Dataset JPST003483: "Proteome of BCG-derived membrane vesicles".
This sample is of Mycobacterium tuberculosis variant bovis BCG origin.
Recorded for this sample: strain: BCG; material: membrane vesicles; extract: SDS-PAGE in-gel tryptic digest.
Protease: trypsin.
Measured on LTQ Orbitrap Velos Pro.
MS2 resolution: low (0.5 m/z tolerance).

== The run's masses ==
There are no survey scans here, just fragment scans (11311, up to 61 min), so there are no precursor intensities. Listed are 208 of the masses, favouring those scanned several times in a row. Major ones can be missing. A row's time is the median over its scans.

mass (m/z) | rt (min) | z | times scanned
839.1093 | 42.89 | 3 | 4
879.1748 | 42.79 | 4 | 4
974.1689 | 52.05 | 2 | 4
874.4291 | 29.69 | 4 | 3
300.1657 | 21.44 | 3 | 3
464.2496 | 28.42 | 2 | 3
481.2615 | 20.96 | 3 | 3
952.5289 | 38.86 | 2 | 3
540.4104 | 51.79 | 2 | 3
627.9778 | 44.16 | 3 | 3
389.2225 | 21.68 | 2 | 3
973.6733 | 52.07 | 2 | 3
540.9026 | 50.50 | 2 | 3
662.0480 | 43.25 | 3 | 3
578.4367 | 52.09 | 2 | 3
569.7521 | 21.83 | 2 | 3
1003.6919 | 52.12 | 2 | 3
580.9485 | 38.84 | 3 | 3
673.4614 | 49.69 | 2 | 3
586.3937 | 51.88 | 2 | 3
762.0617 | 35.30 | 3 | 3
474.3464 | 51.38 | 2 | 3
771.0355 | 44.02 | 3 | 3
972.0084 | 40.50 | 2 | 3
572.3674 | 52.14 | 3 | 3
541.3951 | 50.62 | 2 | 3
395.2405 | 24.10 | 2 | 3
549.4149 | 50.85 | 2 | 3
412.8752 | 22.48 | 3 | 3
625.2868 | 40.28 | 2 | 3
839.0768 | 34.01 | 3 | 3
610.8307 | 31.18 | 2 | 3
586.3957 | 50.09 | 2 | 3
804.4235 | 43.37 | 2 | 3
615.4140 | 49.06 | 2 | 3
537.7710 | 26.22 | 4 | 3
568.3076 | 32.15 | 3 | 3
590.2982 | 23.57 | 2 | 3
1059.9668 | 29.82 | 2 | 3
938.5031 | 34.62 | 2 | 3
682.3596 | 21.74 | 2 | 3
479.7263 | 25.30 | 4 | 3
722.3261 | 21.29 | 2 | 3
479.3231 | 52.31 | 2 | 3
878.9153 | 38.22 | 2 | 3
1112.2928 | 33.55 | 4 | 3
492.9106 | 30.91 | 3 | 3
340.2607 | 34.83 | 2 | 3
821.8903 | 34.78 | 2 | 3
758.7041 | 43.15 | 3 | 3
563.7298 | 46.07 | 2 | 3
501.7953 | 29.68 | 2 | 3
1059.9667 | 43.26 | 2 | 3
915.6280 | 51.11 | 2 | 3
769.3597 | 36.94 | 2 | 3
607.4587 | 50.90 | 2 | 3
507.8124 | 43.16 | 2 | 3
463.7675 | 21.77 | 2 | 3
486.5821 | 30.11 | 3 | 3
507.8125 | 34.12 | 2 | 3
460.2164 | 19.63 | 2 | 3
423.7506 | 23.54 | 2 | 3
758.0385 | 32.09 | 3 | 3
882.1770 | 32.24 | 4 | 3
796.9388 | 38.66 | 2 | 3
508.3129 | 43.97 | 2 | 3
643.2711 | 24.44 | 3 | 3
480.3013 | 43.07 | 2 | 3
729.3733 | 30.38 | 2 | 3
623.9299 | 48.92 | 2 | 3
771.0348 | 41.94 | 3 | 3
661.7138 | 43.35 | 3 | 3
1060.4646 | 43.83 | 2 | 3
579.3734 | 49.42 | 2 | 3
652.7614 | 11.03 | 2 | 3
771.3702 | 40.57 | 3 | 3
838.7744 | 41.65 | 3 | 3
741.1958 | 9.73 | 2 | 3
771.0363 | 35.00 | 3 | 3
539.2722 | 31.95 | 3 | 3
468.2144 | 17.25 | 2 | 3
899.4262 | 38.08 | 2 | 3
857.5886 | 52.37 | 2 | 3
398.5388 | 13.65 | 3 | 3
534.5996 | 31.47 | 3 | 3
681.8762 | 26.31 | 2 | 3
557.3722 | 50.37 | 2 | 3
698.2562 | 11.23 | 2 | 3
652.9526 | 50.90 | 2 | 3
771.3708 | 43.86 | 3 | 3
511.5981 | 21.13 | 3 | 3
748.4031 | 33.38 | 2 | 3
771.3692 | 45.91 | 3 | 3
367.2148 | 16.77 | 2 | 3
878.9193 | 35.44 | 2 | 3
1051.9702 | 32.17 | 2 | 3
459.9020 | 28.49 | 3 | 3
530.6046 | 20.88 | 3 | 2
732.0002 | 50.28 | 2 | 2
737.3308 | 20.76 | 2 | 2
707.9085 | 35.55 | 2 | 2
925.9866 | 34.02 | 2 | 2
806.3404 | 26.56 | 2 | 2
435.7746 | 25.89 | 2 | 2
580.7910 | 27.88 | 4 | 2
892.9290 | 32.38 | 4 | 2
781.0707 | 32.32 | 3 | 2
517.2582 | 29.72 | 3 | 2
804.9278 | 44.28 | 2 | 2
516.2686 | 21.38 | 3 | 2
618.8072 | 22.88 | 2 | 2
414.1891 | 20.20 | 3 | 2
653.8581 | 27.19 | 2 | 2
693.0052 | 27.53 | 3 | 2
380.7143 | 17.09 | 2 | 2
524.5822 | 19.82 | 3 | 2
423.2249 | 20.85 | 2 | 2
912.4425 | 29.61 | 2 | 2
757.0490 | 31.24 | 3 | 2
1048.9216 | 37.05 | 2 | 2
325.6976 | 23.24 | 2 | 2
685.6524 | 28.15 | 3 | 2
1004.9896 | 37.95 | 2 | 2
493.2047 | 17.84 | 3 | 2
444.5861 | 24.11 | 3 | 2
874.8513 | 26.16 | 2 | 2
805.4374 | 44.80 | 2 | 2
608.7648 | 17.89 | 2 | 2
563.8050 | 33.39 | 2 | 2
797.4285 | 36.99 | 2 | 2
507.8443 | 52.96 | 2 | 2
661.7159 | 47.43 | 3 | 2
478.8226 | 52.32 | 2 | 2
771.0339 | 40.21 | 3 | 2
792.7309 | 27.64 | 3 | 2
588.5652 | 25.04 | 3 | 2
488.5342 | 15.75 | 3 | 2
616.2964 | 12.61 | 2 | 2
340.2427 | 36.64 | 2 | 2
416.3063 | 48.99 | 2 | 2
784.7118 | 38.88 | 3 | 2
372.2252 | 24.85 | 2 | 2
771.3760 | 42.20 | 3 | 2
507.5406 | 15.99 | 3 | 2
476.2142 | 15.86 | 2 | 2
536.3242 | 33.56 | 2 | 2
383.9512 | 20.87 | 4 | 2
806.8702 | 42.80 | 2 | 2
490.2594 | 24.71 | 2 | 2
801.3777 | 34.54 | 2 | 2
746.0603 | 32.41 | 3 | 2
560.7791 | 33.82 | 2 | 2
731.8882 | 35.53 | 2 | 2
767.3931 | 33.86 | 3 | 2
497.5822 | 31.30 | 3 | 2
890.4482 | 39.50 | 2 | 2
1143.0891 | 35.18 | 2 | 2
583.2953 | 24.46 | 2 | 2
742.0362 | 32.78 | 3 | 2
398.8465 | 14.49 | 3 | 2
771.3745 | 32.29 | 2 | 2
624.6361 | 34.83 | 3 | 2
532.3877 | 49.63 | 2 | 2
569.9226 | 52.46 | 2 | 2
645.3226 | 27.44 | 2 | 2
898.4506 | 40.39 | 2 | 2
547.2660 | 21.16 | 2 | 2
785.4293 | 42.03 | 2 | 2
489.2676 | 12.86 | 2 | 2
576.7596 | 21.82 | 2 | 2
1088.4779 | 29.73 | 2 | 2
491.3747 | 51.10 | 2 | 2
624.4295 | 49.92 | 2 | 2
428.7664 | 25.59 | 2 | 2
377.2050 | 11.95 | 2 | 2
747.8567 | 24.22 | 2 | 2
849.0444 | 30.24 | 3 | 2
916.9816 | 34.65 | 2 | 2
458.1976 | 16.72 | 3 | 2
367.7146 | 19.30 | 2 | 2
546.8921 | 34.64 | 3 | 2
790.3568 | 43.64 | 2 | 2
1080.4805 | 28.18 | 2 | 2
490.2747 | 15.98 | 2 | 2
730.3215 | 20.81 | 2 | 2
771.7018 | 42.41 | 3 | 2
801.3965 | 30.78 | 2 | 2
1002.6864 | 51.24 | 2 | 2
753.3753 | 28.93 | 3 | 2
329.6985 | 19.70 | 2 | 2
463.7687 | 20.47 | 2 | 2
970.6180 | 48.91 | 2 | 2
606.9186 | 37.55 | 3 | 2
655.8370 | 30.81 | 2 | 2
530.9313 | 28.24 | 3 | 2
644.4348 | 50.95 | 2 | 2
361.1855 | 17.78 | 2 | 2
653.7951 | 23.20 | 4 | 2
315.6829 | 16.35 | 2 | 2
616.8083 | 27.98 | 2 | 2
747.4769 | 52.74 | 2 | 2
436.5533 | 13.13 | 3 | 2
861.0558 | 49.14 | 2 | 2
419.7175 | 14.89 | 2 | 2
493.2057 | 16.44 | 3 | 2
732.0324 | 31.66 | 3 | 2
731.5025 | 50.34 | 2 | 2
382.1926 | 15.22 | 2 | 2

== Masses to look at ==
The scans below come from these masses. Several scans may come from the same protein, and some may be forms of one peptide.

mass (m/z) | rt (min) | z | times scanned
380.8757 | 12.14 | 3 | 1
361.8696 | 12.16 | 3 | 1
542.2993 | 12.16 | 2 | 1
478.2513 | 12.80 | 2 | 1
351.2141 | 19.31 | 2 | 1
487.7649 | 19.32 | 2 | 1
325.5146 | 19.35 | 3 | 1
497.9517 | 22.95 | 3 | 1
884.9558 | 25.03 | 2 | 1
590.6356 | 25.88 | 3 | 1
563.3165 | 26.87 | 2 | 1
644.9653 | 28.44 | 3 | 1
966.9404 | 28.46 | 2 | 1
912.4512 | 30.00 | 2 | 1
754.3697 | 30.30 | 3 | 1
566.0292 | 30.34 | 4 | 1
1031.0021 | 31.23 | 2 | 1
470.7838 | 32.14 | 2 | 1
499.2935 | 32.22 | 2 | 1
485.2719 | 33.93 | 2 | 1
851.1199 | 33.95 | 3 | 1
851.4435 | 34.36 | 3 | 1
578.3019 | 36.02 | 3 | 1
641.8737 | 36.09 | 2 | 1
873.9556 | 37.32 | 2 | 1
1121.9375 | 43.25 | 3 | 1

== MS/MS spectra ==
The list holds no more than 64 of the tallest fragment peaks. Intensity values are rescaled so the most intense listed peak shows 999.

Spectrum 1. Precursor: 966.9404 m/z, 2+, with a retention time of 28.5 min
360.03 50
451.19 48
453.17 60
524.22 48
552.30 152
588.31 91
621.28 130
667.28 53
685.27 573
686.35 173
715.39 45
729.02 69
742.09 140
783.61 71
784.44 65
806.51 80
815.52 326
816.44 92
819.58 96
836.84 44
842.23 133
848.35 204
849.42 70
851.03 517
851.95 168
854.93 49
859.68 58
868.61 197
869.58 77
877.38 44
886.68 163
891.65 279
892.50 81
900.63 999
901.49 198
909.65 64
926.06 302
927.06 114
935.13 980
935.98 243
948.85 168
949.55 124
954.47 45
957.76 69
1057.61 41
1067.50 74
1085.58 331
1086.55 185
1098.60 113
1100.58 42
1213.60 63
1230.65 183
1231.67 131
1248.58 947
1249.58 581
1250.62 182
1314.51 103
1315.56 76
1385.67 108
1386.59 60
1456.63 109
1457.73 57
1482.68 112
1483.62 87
Rank 1: ETFVAATDHIYPHM[Oxidation]AVD (almost certain)
Annotation: 360.03 b3-H2O, 451.19 y4, 588.31 y5, 667.28 y6-H2O, 685.27 y6, 686.35 y6 13C, 729.02 y13^2, 742.09 b13^2, 815.52 b14^2, 848.35 y7, 849.42 y7 13C, 851.03 b15^2, 900.63 b16^2, 954.47 b9-H2O, 1057.61 a10, 1067.50 b10-H2O, 1085.58 b10, 1086.55 b10 13C, 1098.60 y9, 1213.60 y10, 1230.65 b11-H2O, 1231.67 b11-H2O 13C, 1248.58 b11, 1249.58 b11 13C, 1314.51 y11, 1315.56 y11 13C, 1385.67 y12, 1386.59 y12 13C, 1456.63 y13, 1457.73 y13 13C, 1482.68 b13, 1483.62 b13 13C

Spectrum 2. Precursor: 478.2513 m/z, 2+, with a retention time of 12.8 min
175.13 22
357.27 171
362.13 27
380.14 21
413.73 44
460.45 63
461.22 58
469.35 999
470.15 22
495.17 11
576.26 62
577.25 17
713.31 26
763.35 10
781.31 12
Rank 1: EIHDSAKR (almost certain)
Annotation: 175.13 y1, 357.27 y6^2 or y3-NH3, 362.13 b3-H2O, 380.14 b3, 413.73 y7^2, 469.35 parent-H2O^2, 495.17 b4, 576.26 y5, 577.25 y5 13C, 713.31 y6, 763.35 b7-H2O, 781.31 b7

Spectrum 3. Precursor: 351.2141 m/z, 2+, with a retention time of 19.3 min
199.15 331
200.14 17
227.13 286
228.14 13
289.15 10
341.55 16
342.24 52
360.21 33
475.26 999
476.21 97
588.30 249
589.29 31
Rank 1: ILDAAAK (almost certain)
Annotation: 199.15 a2, 227.13 b2, 289.15 y3, 360.21 y4, 475.26 y5, 476.21 y5 13C, 588.30 y6, 589.29 y6 13C

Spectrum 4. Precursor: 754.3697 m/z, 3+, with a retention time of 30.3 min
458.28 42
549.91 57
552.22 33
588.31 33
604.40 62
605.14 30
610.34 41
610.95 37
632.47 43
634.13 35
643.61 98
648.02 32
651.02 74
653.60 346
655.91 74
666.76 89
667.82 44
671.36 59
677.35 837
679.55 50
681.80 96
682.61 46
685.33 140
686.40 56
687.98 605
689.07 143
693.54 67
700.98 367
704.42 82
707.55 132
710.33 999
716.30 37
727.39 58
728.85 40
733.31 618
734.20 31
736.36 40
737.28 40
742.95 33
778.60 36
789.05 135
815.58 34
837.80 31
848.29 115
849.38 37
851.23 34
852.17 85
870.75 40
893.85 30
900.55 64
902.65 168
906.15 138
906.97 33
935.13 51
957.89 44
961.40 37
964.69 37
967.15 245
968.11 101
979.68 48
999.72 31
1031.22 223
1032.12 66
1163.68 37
Against scan 1, this peptide measures about 328.22 Da heavier. The peaks in common include that scan's y5, y6, y7 and y13^2. Shifted by that mass, divided by the ion's charge: that scan's b13^2 to 906.15 (b16^2 here).
Rank 1: SIKETFVAATDHIYPHM[Oxidation]AVD (almost certain)
Annotation: 458.28 b4, 588.31 y5, 651.02 b12^2, 653.60 b17^3, 677.35 b18^3, 685.33 y6, 686.40 y6 13C, 687.98 y18^3, 693.54 y12^2, 707.55 b13^2, 710.33 b19^3, 728.85 y13^2, 778.60 y14^2, 789.05 b14^2, 848.29 y7, 849.38 y7 13C, 852.17 y15^2, 902.65 y16^2, 906.15 b16^2, 961.40 y8, 967.15 y17^2, 1031.22 y18^2, 1163.68 b11

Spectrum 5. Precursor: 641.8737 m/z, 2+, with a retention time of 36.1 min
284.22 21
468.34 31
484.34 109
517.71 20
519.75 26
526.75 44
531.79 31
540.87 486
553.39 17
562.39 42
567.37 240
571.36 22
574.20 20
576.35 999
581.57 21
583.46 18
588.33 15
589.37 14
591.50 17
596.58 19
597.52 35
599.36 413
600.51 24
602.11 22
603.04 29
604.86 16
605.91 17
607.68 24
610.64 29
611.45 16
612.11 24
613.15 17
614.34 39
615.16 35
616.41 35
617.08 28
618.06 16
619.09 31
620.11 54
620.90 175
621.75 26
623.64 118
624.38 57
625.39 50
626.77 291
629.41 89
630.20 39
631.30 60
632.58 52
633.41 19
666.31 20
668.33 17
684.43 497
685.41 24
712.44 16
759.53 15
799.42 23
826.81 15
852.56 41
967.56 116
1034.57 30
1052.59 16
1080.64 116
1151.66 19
Rank 1: RVEVSLPADLAL (almost certain)
Annotation: 484.34 b4, 540.87 b10^2, 567.37 b11-H2O^2, 571.36 b5, 576.35 b11^2, 599.36 y6, 600.51 y6 13C, 684.43 b6, 685.41 b6 13C, 799.42 y8, 852.56 b8, 967.56 b9, 1080.64 b10, 1151.66 b11

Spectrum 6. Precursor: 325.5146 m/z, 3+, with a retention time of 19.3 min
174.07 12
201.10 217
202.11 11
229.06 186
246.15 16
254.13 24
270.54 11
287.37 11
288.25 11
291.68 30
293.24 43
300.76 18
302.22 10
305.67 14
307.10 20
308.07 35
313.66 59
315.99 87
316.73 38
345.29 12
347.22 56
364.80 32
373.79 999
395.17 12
Rank 1: DLGDKVTAR (almost certain)
Annotation: 201.10 b4^2 or a2, 229.06 b2, 347.22 y3, 373.79 y7^2

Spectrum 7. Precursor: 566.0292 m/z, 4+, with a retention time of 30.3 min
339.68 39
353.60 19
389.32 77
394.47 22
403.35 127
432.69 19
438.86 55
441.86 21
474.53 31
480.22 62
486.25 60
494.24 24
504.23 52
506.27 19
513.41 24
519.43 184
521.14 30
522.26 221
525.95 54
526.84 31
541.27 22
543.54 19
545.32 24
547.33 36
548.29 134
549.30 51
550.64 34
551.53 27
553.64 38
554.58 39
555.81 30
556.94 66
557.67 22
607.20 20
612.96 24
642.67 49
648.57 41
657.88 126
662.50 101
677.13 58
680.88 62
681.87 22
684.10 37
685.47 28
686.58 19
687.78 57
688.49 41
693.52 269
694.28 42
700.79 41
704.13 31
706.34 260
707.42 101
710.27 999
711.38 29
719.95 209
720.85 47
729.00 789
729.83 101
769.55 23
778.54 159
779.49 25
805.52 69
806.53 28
The same neutral mass as scan 4, in a different charge state and at about the same time. The peaks in common include scan 4's b19^3, y12^2, y13^2 and y14^2.
Rank 1: SIKETFVAATDHIYPHM[Oxidation]AVD (almost certain)
Annotation: 403.35 b7^2, 519.43 y14^3, 657.88 y11^2, 693.52 y12^2, 706.34 b6, 710.27 b19^3, 719.95 y13-H2O^2 or y19-NH3^3, 729.00 y13^2, 778.54 y14^2, 805.52 b7, 806.53 b7 13C

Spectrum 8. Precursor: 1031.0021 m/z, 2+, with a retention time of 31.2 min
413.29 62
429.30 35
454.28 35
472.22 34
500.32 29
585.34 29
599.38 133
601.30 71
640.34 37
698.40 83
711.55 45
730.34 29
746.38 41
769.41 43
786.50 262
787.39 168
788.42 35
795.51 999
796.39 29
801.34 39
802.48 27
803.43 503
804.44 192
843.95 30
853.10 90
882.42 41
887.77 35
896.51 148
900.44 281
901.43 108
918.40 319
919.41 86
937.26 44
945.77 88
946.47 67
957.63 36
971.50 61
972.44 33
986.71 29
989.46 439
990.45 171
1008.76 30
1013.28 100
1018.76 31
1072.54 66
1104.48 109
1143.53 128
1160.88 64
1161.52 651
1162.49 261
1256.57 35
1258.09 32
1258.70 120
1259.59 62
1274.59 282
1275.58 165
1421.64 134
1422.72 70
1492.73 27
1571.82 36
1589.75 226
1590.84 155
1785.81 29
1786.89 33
Rank 1: AVVSDPAFIGDAN[Deamidated]GFSVHTR (almost certain)
Annotation: 413.29 y3, 454.28 b5-H2O, 472.22 b5, 599.38 y5, 640.34 b7, 711.55 y13^2, 746.38 y6, 769.41 b8-H2O, 786.50 y15-H2O^2 or y7-NH3, 787.39 b8, 788.42 b8 13C, 795.51 y15^2, 803.43 y7, 804.44 y7 13C, 843.95 y16-H2O^2, 853.10 y16^2, 882.42 b9-H2O, 896.51 y17^2, 900.44 b9, 918.40 y8, 919.41 y8 13C, 945.77 y18^2, 957.63 b10, 971.50 y9-H2O, 989.46 y9, 990.45 y9 13C, 1072.54 b11, 1104.48 y10, 1143.53 b12, 1161.52 y11, 1162.49 y11 13C, 1256.57 y12-H2O, 1258.70 b13, 1259.59 b13 13C, 1274.59 y12, 1275.58 y12 13C, 1421.64 y13, 1422.72 y13 13C, 1492.73 y14, 1571.82 y15-H2O, 1589.75 y15, 1590.84 y15 13C, 1785.81 b18, 1786.89 b18 13C

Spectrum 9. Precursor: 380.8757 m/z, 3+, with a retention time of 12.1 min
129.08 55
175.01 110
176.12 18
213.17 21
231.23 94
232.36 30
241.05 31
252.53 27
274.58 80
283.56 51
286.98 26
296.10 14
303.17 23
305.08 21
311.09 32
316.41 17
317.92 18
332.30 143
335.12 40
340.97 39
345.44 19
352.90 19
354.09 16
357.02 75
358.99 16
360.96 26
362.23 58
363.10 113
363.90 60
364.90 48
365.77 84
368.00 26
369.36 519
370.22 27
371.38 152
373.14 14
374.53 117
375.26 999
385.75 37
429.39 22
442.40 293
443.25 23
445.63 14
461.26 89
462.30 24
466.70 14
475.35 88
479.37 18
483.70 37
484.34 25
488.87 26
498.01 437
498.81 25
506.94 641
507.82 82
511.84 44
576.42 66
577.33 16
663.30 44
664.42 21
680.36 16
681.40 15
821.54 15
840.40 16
Rank 1: KEIH[Carbamidomethyl]DSAKR (more likely than not)
Annotation: 175.01 y1, 231.23 y4^2, 303.17 y2, 340.97 b5^2, 371.38 b3, 374.53 y3, 375.26 parent-H2O^3, 385.75 y6^2, 442.40 y7^2, 461.26 y4, 462.30 y4 13C, 498.01 y8-H2O^2, 506.94 y8^2, 576.42 y5, 577.33 y5 13C

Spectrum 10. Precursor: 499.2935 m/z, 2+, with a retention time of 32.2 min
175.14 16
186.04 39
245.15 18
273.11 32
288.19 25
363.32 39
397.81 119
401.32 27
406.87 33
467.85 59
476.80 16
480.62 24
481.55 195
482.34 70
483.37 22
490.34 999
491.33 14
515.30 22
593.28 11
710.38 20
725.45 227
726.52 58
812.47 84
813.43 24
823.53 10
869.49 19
Rank 1: [Carbamidomethyl]-AGSPLNLLR (highly likely)
Annotation: 175.14 y1, 186.04 b2, 245.15 a3, 273.11 b3, 288.19 y2, 363.32 y6^2, 397.81 y7-H2O^2, 401.32 y3, 406.87 y7^2, 490.34 parent-H2O^2, 515.30 y4, 710.38 b7, 725.45 y6, 726.52 y6 13C, 812.47 y7, 813.43 y7 13C, 823.53 b8, 869.49 y8

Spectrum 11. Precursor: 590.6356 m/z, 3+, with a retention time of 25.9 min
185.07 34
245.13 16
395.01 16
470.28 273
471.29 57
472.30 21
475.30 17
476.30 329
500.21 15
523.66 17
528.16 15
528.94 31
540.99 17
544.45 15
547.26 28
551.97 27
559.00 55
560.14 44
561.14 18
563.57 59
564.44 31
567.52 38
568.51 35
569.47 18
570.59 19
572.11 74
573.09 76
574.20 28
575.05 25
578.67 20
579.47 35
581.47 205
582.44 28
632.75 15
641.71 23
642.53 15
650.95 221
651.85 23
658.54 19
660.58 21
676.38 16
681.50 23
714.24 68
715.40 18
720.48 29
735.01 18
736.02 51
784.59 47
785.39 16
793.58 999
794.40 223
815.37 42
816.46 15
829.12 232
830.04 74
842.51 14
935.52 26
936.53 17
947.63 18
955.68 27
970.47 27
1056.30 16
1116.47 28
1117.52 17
Rank 1: IAN[Deamidated]GEKLDITEDPTPR (highly likely)
Annotation: 185.07 b2, 470.28 y4, 471.29 y4 13C, 528.94 b10^2, 578.67 y10^2, 650.95 b12^2, 714.24 y6, 715.40 y6 13C, 736.02 y13^2, 793.58 y14^2, 815.37 y7, 816.46 y7 13C, 829.12 y15^2

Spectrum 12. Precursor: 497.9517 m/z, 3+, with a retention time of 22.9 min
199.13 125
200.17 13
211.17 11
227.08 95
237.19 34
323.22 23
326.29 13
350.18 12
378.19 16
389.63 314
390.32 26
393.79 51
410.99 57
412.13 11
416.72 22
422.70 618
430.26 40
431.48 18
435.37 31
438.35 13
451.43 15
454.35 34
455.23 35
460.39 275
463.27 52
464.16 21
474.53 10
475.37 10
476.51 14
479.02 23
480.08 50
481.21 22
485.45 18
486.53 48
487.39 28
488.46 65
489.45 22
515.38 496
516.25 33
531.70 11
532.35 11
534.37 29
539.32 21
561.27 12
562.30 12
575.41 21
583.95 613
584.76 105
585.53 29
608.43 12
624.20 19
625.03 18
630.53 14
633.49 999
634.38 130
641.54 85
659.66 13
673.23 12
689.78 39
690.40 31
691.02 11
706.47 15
Rank 1: LIVHGADRAEALAR (almost certain)
Annotation: 199.13 a2, 227.08 b2, 389.63 y11^3, 393.79 y7^2, 422.70 y12^3 or b8-H2O^2, 430.26 y4, 460.39 y13^3, 463.27 b4, 464.16 b4 13C, 515.38 y10^2, 583.95 y11^2, 633.49 y12^2

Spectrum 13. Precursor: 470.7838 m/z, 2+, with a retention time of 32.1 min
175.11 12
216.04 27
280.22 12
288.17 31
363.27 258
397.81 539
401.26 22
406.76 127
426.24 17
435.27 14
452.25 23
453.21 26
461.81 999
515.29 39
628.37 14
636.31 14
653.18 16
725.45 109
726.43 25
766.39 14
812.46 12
Compared with scan 10, this peptide measures about 57.02 Da lighter. Recurring here: that scan's y1, y2, y3, y4, y6, y6^2 and y7^2. Shifted by that mass: that scan's b3 to 216.04, b8 to 766.39.
Rank 1: AGSPLNLLR (almost certain)
Annotation: 175.11 y1, 216.04 b3, 288.17 y2, 363.27 y6^2, 397.81 y7-H2O^2, 401.26 y3, 406.76 y7^2, 426.24 b5, 461.81 parent-H2O^2, 515.29 y4, 636.31 b7-NH3, 725.45 y6, 726.43 y6 13C, 766.39 b8

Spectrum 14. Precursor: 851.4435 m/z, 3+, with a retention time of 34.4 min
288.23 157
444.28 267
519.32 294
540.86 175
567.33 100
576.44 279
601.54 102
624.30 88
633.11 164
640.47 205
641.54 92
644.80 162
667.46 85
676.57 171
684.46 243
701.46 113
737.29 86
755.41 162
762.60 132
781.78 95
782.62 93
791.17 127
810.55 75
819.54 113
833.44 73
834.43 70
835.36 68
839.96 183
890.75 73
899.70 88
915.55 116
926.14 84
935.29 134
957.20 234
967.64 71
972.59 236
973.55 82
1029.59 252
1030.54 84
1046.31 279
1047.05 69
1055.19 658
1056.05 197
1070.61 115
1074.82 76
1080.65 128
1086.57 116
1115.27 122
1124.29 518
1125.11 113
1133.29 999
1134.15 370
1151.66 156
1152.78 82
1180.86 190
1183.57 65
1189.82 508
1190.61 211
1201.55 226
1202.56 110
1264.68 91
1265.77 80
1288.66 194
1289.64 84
Against scan 5, this peptide measures about 1269.58 Da heavier. Recurring here: that scan's b6, b9, b10, b10^2, b11 and b11^2.
Rank 1: RVEVSLPADLALSN[Deamidated]GGGC[Carbamidomethyl]DPVGVIR (almost certain)
Annotation: 288.23 y2, 444.28 y4, 540.86 b10^2, 576.44 b11^2, 601.54 y12^2, 633.11 b12^2, 640.47 y6, 641.54 y6 13C, 644.80 y13^2, 667.46 b6-NH3 or b13-H2O^2, 676.57 b13^2, 684.46 b6, 701.46 y14^2, 755.41 y7, 762.60 b15^2, 791.17 b16^2, 810.55 b17-H2O^2, 819.54 b17^2, 890.75 b18-H2O^2, 899.70 b18^2, 915.55 y8, 926.14 y19-H2O^2, 935.29 y19^2, 957.20 b19^2, 967.64 b9, 972.59 y9, 973.55 y9 13C, 1029.59 y10, 1030.54 y10 13C, 1055.19 b21^2, 1074.82 b22-H2O^2, 1080.65 b10, 1086.57 y11, 1124.29 b23-H2O^2, 1133.29 b23^2, 1151.66 b11, 1152.78 b11 13C, 1180.86 b24-H2O^2, 1183.57 y12-H2O, 1189.82 b24^2, 1201.55 y12, 1202.56 y12 13C, 1264.68 b12, 1265.77 b12 13C, 1288.66 y13, 1289.64 y13 13C

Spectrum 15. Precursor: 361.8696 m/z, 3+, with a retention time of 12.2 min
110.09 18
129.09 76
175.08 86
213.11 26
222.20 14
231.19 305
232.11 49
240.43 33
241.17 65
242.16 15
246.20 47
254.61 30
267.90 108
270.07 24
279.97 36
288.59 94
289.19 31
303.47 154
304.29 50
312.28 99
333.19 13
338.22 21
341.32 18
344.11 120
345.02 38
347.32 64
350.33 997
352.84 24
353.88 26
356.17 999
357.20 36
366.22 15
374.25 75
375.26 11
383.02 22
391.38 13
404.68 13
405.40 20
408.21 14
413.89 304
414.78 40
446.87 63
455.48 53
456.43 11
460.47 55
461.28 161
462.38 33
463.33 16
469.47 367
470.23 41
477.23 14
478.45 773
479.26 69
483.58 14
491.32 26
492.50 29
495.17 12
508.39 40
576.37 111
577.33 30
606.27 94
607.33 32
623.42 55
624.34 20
Compared with scan 2, the neutral mass is about 128.10 Da heavier. Shared peaks include scan 2's y1, y5 and y7^2. Shifted by that mass: that scan's b3 to 508.39 (b4 here), b4 to 623.42 (b5 here).
Rank 1: KEIHDSAKR (almost certain)
Annotation: 175.08 y1, 231.19 y4^2, 241.17 b2-NH3, 288.59 y5^2, 312.28 b5^2, 374.25 y3, 375.26 y3 13C, 413.89 y7^2, 461.28 y4, 462.38 y4 13C, 478.45 y8^2, 508.39 b4, 576.37 y5, 577.33 y5 13C, 606.27 b5-NH3, 607.33 b5-NH3 13C, 623.42 b5, 624.34 b5 13C

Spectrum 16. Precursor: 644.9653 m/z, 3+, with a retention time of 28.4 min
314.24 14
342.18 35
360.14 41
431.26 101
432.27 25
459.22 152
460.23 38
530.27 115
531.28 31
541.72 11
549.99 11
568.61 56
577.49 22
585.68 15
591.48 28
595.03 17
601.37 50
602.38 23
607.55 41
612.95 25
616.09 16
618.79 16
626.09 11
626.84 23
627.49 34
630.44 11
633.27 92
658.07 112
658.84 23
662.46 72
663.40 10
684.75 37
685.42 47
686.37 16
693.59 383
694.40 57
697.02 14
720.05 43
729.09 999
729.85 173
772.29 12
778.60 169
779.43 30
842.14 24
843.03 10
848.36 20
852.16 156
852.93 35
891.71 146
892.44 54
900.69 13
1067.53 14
Same neutral mass as scan 1, at another charge and at about the same time. Recurring here: scan 1's y6, y7 and y13^2.
Rank 1: ETFVAATDHIYPHM[Oxidation]AVD (almost certain)
Annotation: 360.14 b3-H2O, 459.22 b4-H2O, 460.23 b4-H2O 13C, 530.27 b5-H2O, 531.28 b5-H2O 13C, 601.37 b6-H2O, 602.38 b6-H2O 13C, 607.55 y10^2, 658.07 y11^2, 685.42 y6, 686.37 y6 13C, 693.59 y12^2, 729.09 y13^2, 778.60 y14^2, 848.36 y7, 852.16 y15^2, 891.71 b16-H2O^2

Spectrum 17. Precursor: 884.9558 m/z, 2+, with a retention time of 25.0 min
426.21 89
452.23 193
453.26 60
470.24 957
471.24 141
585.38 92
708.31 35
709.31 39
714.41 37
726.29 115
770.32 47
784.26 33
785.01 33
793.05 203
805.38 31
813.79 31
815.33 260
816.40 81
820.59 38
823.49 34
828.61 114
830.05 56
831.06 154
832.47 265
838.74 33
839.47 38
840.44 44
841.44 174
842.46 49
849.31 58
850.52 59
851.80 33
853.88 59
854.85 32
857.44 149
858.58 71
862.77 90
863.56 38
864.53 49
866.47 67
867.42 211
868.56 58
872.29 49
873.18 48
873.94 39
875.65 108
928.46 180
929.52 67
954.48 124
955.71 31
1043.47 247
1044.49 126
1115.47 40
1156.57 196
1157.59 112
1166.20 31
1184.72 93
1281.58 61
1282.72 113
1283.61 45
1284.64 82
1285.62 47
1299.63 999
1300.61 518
Relative to scan 11, this peptide measures about 0.99 Da lighter. Shared peaks include that scan's y4, y6 and y7.
Rank 1: IANGEKLDITEDPTPR (almost certain)
Annotation: 452.23 y4-H2O, 470.24 y4, 471.24 y4 13C, 585.38 y5, 708.31 b7-H2O, 709.31 b7-NH3, 714.41 y6, 726.29 b7, 793.05 y14^2, 815.33 y7, 816.40 y7 13C, 823.49 b8-H2O, 828.61 y15^2, 841.44 b8, 842.46 b8 13C, 928.46 y8, 929.52 y8 13C, 954.48 b9, 1043.47 y9, 1044.49 y9 13C, 1156.57 y10, 1157.59 y10 13C, 1184.72 b11, 1281.58 b12-H2O, 1284.64 y11, 1285.62 y11 13C, 1299.63 b12, 1300.61 b12 13C

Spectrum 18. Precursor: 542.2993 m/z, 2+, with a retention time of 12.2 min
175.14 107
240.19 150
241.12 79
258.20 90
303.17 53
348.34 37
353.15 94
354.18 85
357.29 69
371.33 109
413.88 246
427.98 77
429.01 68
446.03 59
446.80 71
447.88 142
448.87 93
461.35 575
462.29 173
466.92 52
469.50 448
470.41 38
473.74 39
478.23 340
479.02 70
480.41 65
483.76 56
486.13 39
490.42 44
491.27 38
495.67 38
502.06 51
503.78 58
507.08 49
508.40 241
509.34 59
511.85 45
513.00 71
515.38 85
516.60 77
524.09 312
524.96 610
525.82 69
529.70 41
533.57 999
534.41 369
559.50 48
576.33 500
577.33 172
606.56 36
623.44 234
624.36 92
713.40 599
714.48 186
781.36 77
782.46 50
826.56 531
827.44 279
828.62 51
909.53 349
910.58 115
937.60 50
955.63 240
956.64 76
Same neutral mass as scan 15, in a different charge state and at about the same time. Recurring here: that scan's b4, b5, y1, y4, y5, y7^2 and y8^2.
Rank 1: KEIHDSAKR (almost certain)
Annotation: 175.14 y1, 240.19 b2-H2O, 258.20 b2, 353.15 b3-H2O, 371.33 b3, 413.88 y7^2, 461.35 y4, 462.29 y4 13C, 478.23 y8^2, 480.41 a4, 490.42 b4-H2O, 508.40 b4, 509.34 b4 13C, 533.57 parent-H2O^2, 576.33 y5, 577.33 y5 13C, 623.44 b5, 624.36 b5 13C, 713.40 y6, 714.48 y6 13C, 781.36 b7, 782.46 b7 13C, 826.56 y7, 827.44 y7 13C, 909.53 b8, 910.58 b8 13C, 937.60 y8-H2O, 955.63 y8, 956.64 y8 13C

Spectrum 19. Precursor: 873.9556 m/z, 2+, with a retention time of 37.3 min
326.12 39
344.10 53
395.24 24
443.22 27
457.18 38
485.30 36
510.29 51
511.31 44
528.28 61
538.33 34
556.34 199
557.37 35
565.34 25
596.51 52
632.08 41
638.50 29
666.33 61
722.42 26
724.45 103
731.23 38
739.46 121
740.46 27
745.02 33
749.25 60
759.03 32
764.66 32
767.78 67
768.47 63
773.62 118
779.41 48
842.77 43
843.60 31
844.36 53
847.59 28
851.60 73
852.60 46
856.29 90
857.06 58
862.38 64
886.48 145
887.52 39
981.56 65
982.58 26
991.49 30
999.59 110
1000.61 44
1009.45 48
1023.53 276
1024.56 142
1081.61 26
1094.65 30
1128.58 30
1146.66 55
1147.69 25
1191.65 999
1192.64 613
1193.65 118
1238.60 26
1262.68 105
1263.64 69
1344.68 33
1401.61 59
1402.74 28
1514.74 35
Rank 1: LVE[Methyl]EAPAPFLTDFQR (about even); else LVEE[Methyl]APAPFLTDFQR (about even)
Too few site-determining ions to place the modification firmly.
Annotation (top candidate): 485.30 b4, 528.28 a5, 538.33 b5-H2O, 556.34 b5, 557.37 b5 13C, 565.34 y4, 596.51 y10^2, 666.33 y5, 724.45 b7, 779.41 y6, 1023.53 y8, 1024.56 y8 13C, 1081.61 b10, 1094.65 y9, 1191.65 y10, 1192.64 y10 13C, 1262.68 y11, 1263.64 y11 13C

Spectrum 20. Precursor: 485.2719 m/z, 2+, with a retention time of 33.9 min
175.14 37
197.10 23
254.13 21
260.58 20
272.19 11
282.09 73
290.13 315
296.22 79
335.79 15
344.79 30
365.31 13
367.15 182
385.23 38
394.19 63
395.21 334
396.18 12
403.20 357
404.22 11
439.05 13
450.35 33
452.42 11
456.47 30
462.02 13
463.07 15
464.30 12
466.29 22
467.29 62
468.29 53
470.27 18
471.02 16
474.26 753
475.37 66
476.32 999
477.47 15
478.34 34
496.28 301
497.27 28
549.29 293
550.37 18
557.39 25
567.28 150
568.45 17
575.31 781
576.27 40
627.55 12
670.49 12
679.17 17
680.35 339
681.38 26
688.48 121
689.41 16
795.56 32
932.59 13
Rank 1: [Gln->pyro-Glu]-QAVLTALDR (almost certain)
Annotation: 175.14 y1, 254.13 a3, 282.09 b3, 290.13 y2, 344.79 y6^2, 367.15 a4, 394.19 y7^2, 395.21 b4, 396.18 b4 13C, 403.20 y3, 404.22 y3 13C, 474.26 y4, 475.37 y4 13C, 476.32 parent-H2O^2, 478.34 b5-H2O, 496.28 b5, 497.27 b5 13C, 549.29 b6-H2O, 557.39 y5-H2O, 567.28 b6, 568.45 b6 13C, 575.31 y5, 576.27 y5 13C, 680.35 b7, 681.38 b7 13C, 688.48 y6, 689.41 y6 13C, 795.56 b8

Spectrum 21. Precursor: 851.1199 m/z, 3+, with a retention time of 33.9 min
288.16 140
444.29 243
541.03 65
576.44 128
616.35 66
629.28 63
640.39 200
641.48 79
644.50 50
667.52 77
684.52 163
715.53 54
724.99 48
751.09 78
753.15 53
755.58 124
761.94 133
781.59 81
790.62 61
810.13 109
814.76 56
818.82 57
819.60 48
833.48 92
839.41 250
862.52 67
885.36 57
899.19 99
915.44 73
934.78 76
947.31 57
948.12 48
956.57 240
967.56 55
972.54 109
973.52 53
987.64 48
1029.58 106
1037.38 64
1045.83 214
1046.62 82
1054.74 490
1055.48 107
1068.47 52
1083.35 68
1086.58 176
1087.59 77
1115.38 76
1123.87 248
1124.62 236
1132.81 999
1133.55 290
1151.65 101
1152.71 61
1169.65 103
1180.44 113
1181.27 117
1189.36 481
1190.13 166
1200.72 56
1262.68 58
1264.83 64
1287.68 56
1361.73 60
Against scan 14, this peptide measures about 0.97 Da lighter. The peaks in common include scan 14's y4, y6, y7, y8, y9, y10, y11 and y13^2.
Rank 1: RVEVSLPADLALSNGGGC[Carbamidomethyl]DPVGVIR (almost certain)
Annotation: 288.16 y2, 444.29 y4, 541.03 b10^2, 576.44 b11^2, 640.39 y6, 641.48 y6 13C, 644.50 y13^2, 684.52 b6, 755.58 y7, 761.94 b15^2, 781.59 b7, 790.62 b16^2, 810.13 b17-H2O^2, 899.19 b18^2, 915.44 y8, 934.78 y19^2, 956.57 b19^2, 967.56 b9, 972.54 y9, 973.52 y9 13C, 1029.58 y10, 1045.83 b21-H2O^2, 1054.74 b21^2, 1068.47 y11-H2O, 1083.35 b22^2, 1086.58 y11, 1087.59 y11 13C, 1132.81 b23^2, 1133.55 b11-H2O, 1151.65 b11, 1152.71 b11 13C, 1180.44 b24-H2O^2, 1189.36 b24^2, 1200.72 y12, 1264.83 b12, 1287.68 y13

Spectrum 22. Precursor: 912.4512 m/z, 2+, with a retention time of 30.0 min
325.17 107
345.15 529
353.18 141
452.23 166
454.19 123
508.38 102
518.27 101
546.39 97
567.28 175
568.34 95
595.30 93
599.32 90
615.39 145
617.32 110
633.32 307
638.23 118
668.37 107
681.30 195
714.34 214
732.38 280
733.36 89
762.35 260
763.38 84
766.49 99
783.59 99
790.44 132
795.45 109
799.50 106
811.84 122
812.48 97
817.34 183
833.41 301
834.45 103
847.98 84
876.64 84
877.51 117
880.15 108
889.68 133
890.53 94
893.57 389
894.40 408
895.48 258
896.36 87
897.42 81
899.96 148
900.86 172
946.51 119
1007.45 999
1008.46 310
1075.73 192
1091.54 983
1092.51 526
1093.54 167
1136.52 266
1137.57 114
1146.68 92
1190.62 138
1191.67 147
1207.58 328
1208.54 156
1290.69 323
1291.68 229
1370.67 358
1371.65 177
Rank 1: PSVAVYAEPDAESPHVR (highly likely)
Annotation: 454.19 b5, 508.38 y4, 595.30 y5, 599.32 b6-H2O, 617.32 b6, 795.45 y7, 817.34 b8, 1007.45 y9, 1008.46 y9 13C, 1136.52 y10, 1137.57 y10 13C, 1207.58 y11, 1208.54 y11 13C, 1370.67 y12, 1371.65 y12 13C

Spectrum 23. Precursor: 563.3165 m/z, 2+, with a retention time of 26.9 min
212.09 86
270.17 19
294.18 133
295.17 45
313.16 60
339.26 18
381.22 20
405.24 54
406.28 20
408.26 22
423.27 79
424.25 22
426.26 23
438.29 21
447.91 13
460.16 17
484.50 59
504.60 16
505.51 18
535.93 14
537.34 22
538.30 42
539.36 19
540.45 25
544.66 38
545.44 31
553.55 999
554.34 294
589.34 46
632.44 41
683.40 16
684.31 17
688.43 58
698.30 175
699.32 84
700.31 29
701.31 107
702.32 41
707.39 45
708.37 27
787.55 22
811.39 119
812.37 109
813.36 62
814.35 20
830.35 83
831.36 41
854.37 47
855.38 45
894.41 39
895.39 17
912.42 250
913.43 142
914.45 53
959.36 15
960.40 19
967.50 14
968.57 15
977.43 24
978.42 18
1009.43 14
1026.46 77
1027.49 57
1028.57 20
Rank 1: [Gln->pyro-Glu]-QKVVVEIDGR (highly likely)
Annotation: 212.09 a2, 438.29 b4, 537.34 b5, 589.34 y5, 688.43 y6, 787.55 y7, 894.41 b8, 895.39 b8 13C

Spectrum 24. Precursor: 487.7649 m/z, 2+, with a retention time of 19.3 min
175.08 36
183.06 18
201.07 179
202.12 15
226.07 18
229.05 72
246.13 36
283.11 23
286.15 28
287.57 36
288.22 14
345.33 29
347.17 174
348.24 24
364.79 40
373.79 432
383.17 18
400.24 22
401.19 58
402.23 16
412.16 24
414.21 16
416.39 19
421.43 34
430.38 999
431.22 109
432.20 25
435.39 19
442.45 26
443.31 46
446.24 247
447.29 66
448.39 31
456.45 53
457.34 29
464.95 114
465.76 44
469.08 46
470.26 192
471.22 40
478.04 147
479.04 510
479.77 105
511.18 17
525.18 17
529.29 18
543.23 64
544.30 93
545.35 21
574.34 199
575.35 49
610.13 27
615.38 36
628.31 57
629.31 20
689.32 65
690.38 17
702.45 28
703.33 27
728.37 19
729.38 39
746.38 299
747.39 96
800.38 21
Same neutral mass as scan 6, in a different charge state and at about the same time. Shared peaks include that scan's b2, y3 and y7^2.
Rank 1: DLGDKVTAR (almost certain)
Annotation: 175.08 y1, 201.07 a2, 229.05 b2, 246.13 y2, 286.15 b3, 347.17 y3, 373.79 y7^2, 383.17 b4-H2O, 401.19 b4, 402.23 b4 13C, 430.38 y8^2, 446.24 y4, 447.29 y4 13C, 479.04 parent-H2O^2, 574.34 y5, 575.35 y5 13C, 628.31 b6, 629.31 b6 13C, 689.32 y6, 690.38 y6 13C, 746.38 y7, 747.39 y7 13C, 800.38 b8

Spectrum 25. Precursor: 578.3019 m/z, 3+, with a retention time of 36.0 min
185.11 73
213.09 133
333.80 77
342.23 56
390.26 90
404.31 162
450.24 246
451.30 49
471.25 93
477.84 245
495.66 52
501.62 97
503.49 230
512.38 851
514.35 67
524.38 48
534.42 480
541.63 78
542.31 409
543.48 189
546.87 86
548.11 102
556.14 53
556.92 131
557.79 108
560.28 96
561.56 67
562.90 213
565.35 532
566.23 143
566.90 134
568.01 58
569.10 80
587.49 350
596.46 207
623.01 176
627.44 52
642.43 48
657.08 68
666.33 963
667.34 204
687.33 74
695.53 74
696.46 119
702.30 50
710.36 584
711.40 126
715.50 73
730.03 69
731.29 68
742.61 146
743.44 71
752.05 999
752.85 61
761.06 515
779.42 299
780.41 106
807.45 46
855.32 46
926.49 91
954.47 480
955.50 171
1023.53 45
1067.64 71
Rank 1: LVEEAPAPFLTDFQR (almost certain)
Annotation: 185.11 a2, 213.09 b2, 333.80 y5^2, 342.23 b3, 390.26 y6^2, 404.31 b8^2, 450.24 y3, 451.30 y3 13C, 471.25 b4, 477.84 b9^2, 503.49 y8-H2O^2, 512.38 y8^2, 534.42 b10^2, 542.31 b5, 543.48 b5 13C, 565.35 y4, 566.23 y4 13C, 587.49 y10-H2O^2, 596.46 y10^2, 623.01 y11-H2O^2, 642.43 b12^2, 666.33 y5, 667.34 y5 13C, 687.33 y12-H2O^2, 696.46 y12^2, 710.36 b7, 711.40 b7 13C, 752.05 y13-H2O^2, 761.06 y13^2, 779.42 y6, 780.41 y6 13C, 807.45 b8, 926.49 y7, 954.47 b9, 955.50 b9 13C, 1023.53 y8, 1067.64 b10

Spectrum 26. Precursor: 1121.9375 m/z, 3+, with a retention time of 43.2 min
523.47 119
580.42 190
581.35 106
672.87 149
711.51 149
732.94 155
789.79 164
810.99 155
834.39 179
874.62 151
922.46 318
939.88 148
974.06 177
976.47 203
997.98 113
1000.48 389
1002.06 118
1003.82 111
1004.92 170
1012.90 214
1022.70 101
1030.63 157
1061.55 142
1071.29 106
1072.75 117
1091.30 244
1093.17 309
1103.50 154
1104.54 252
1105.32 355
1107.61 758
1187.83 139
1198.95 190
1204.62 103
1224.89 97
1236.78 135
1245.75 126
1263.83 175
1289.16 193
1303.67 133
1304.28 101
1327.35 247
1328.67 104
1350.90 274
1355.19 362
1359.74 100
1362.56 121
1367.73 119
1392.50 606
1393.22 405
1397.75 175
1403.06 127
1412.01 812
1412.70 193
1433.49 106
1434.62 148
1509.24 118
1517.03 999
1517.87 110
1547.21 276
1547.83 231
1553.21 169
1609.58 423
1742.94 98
Rank 1: AQ[Deamidated]APLVPGTPDPVKGADEVVAFAEEYGLPIAIK (less likely); else AQAPLVPGTPDPVKGADEVVAFAEEYGLPIAIK via the M+1 peak (less likely)
Deamidation and a 13C precursor both add about 1 Da.
Annotation (top candidate): 711.51 y7, 874.62 y8, 922.46 b19^2, 1003.82 y9, 1107.61 b23-H2O^2, 1236.78 b25-H2O^2, 1245.75 b25^2, 1327.35 b26^2, 1350.90 y12, 1392.50 y27^2, 1412.01 b28^2, 1517.03 b30^2, 1547.21 y30^2, 1553.21 b31^2, 1609.58 b32^2

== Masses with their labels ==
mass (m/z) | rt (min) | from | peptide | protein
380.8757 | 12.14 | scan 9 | KEIH[Carbamidomethyl]DSAKR (uncertain) | accA3, if the peptide is right
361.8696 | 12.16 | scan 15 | KEIHDSAKR | accA3
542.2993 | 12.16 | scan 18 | KEIHDSAKR | accA3
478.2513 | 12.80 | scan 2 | EIHDSAKR | accA3
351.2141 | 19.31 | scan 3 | ILDAAAK | accA3
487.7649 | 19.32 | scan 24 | DLGDKVTAR | accA3
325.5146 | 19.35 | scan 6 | DLGDKVTAR | accA3
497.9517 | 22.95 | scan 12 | LIVHGADRAEALAR | accA3
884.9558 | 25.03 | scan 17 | IANGEKLDITEDPTPR | accA3
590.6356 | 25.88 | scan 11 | IAN[Deamidated]GEKLDITEDPTPR | accA3
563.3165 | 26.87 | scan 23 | [Gln->pyro-Glu]-QKVVVEIDGR | accA3
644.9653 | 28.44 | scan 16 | ETFVAATDHIYPHM[Oxidation]AVD | rocA
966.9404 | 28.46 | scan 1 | ETFVAATDHIYPHM[Oxidation]AVD | rocA
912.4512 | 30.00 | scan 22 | PSVAVYAEPDAESPHVR | accA3
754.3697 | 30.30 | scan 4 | SIKETFVAATDHIYPHM[Oxidation]AVD | rocA
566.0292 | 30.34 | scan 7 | SIKETFVAATDHIYPHM[Oxidation]AVD | rocA
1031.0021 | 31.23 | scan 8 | AVVSDPAFIGDAN[Deamidated]GFSVHTR | accA3
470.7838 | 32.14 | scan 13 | AGSPLNLLR | rocA
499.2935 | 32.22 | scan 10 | [Carbamidomethyl]-AGSPLNLLR | rocA
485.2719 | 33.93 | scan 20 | [Gln->pyro-Glu]-QAVLTALDR | rocA
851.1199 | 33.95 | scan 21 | RVEVSLPADLALSNGGGC[Carbamidomethyl]DPVGVIR | accA3
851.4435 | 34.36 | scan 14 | RVEVSLPADLALSN[Deamidated]GGGC[Carbamidomethyl]DPVGVIR | accA3
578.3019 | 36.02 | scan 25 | LVEEAPAPFLTDFQR | accA3
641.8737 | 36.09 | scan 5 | RVEVSLPADLAL | accA3
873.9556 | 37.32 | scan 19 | LVE[Methyl]EAPAPFLTDFQR (site uncertain) | accA3
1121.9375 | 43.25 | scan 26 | AQ[Deamidated]APLVPGTPDPVKGADEVVAFAEEYGLPIAIK (only a guess) | accA3, if the peptide is right

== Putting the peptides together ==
- Scans 1, 4, 7, 10, 13, 16 and 20: 4 peptides of L-glutamate gamma-semialdehyde dehydrogenase (rocA, O50443). These scans cover residues 466-474, 510-518 and 524-543 of its 543 residues.
- Scans 2, 3, 5, 6, 8, 11, 12, 14, 15, 17, 18, 19, 21, 22, 23, 24 and 25: 12 peptides of Biotin-dependent acyl-coenzyme A carboxylase alpha3 subunit (accA3, P96890). These scans cover residues 37-53, 76-82, 122-130, 248-271, 325-340, 398-411, 433-452 and 479-513 of its 600 residues. Scans 9 and 26 may belong here too.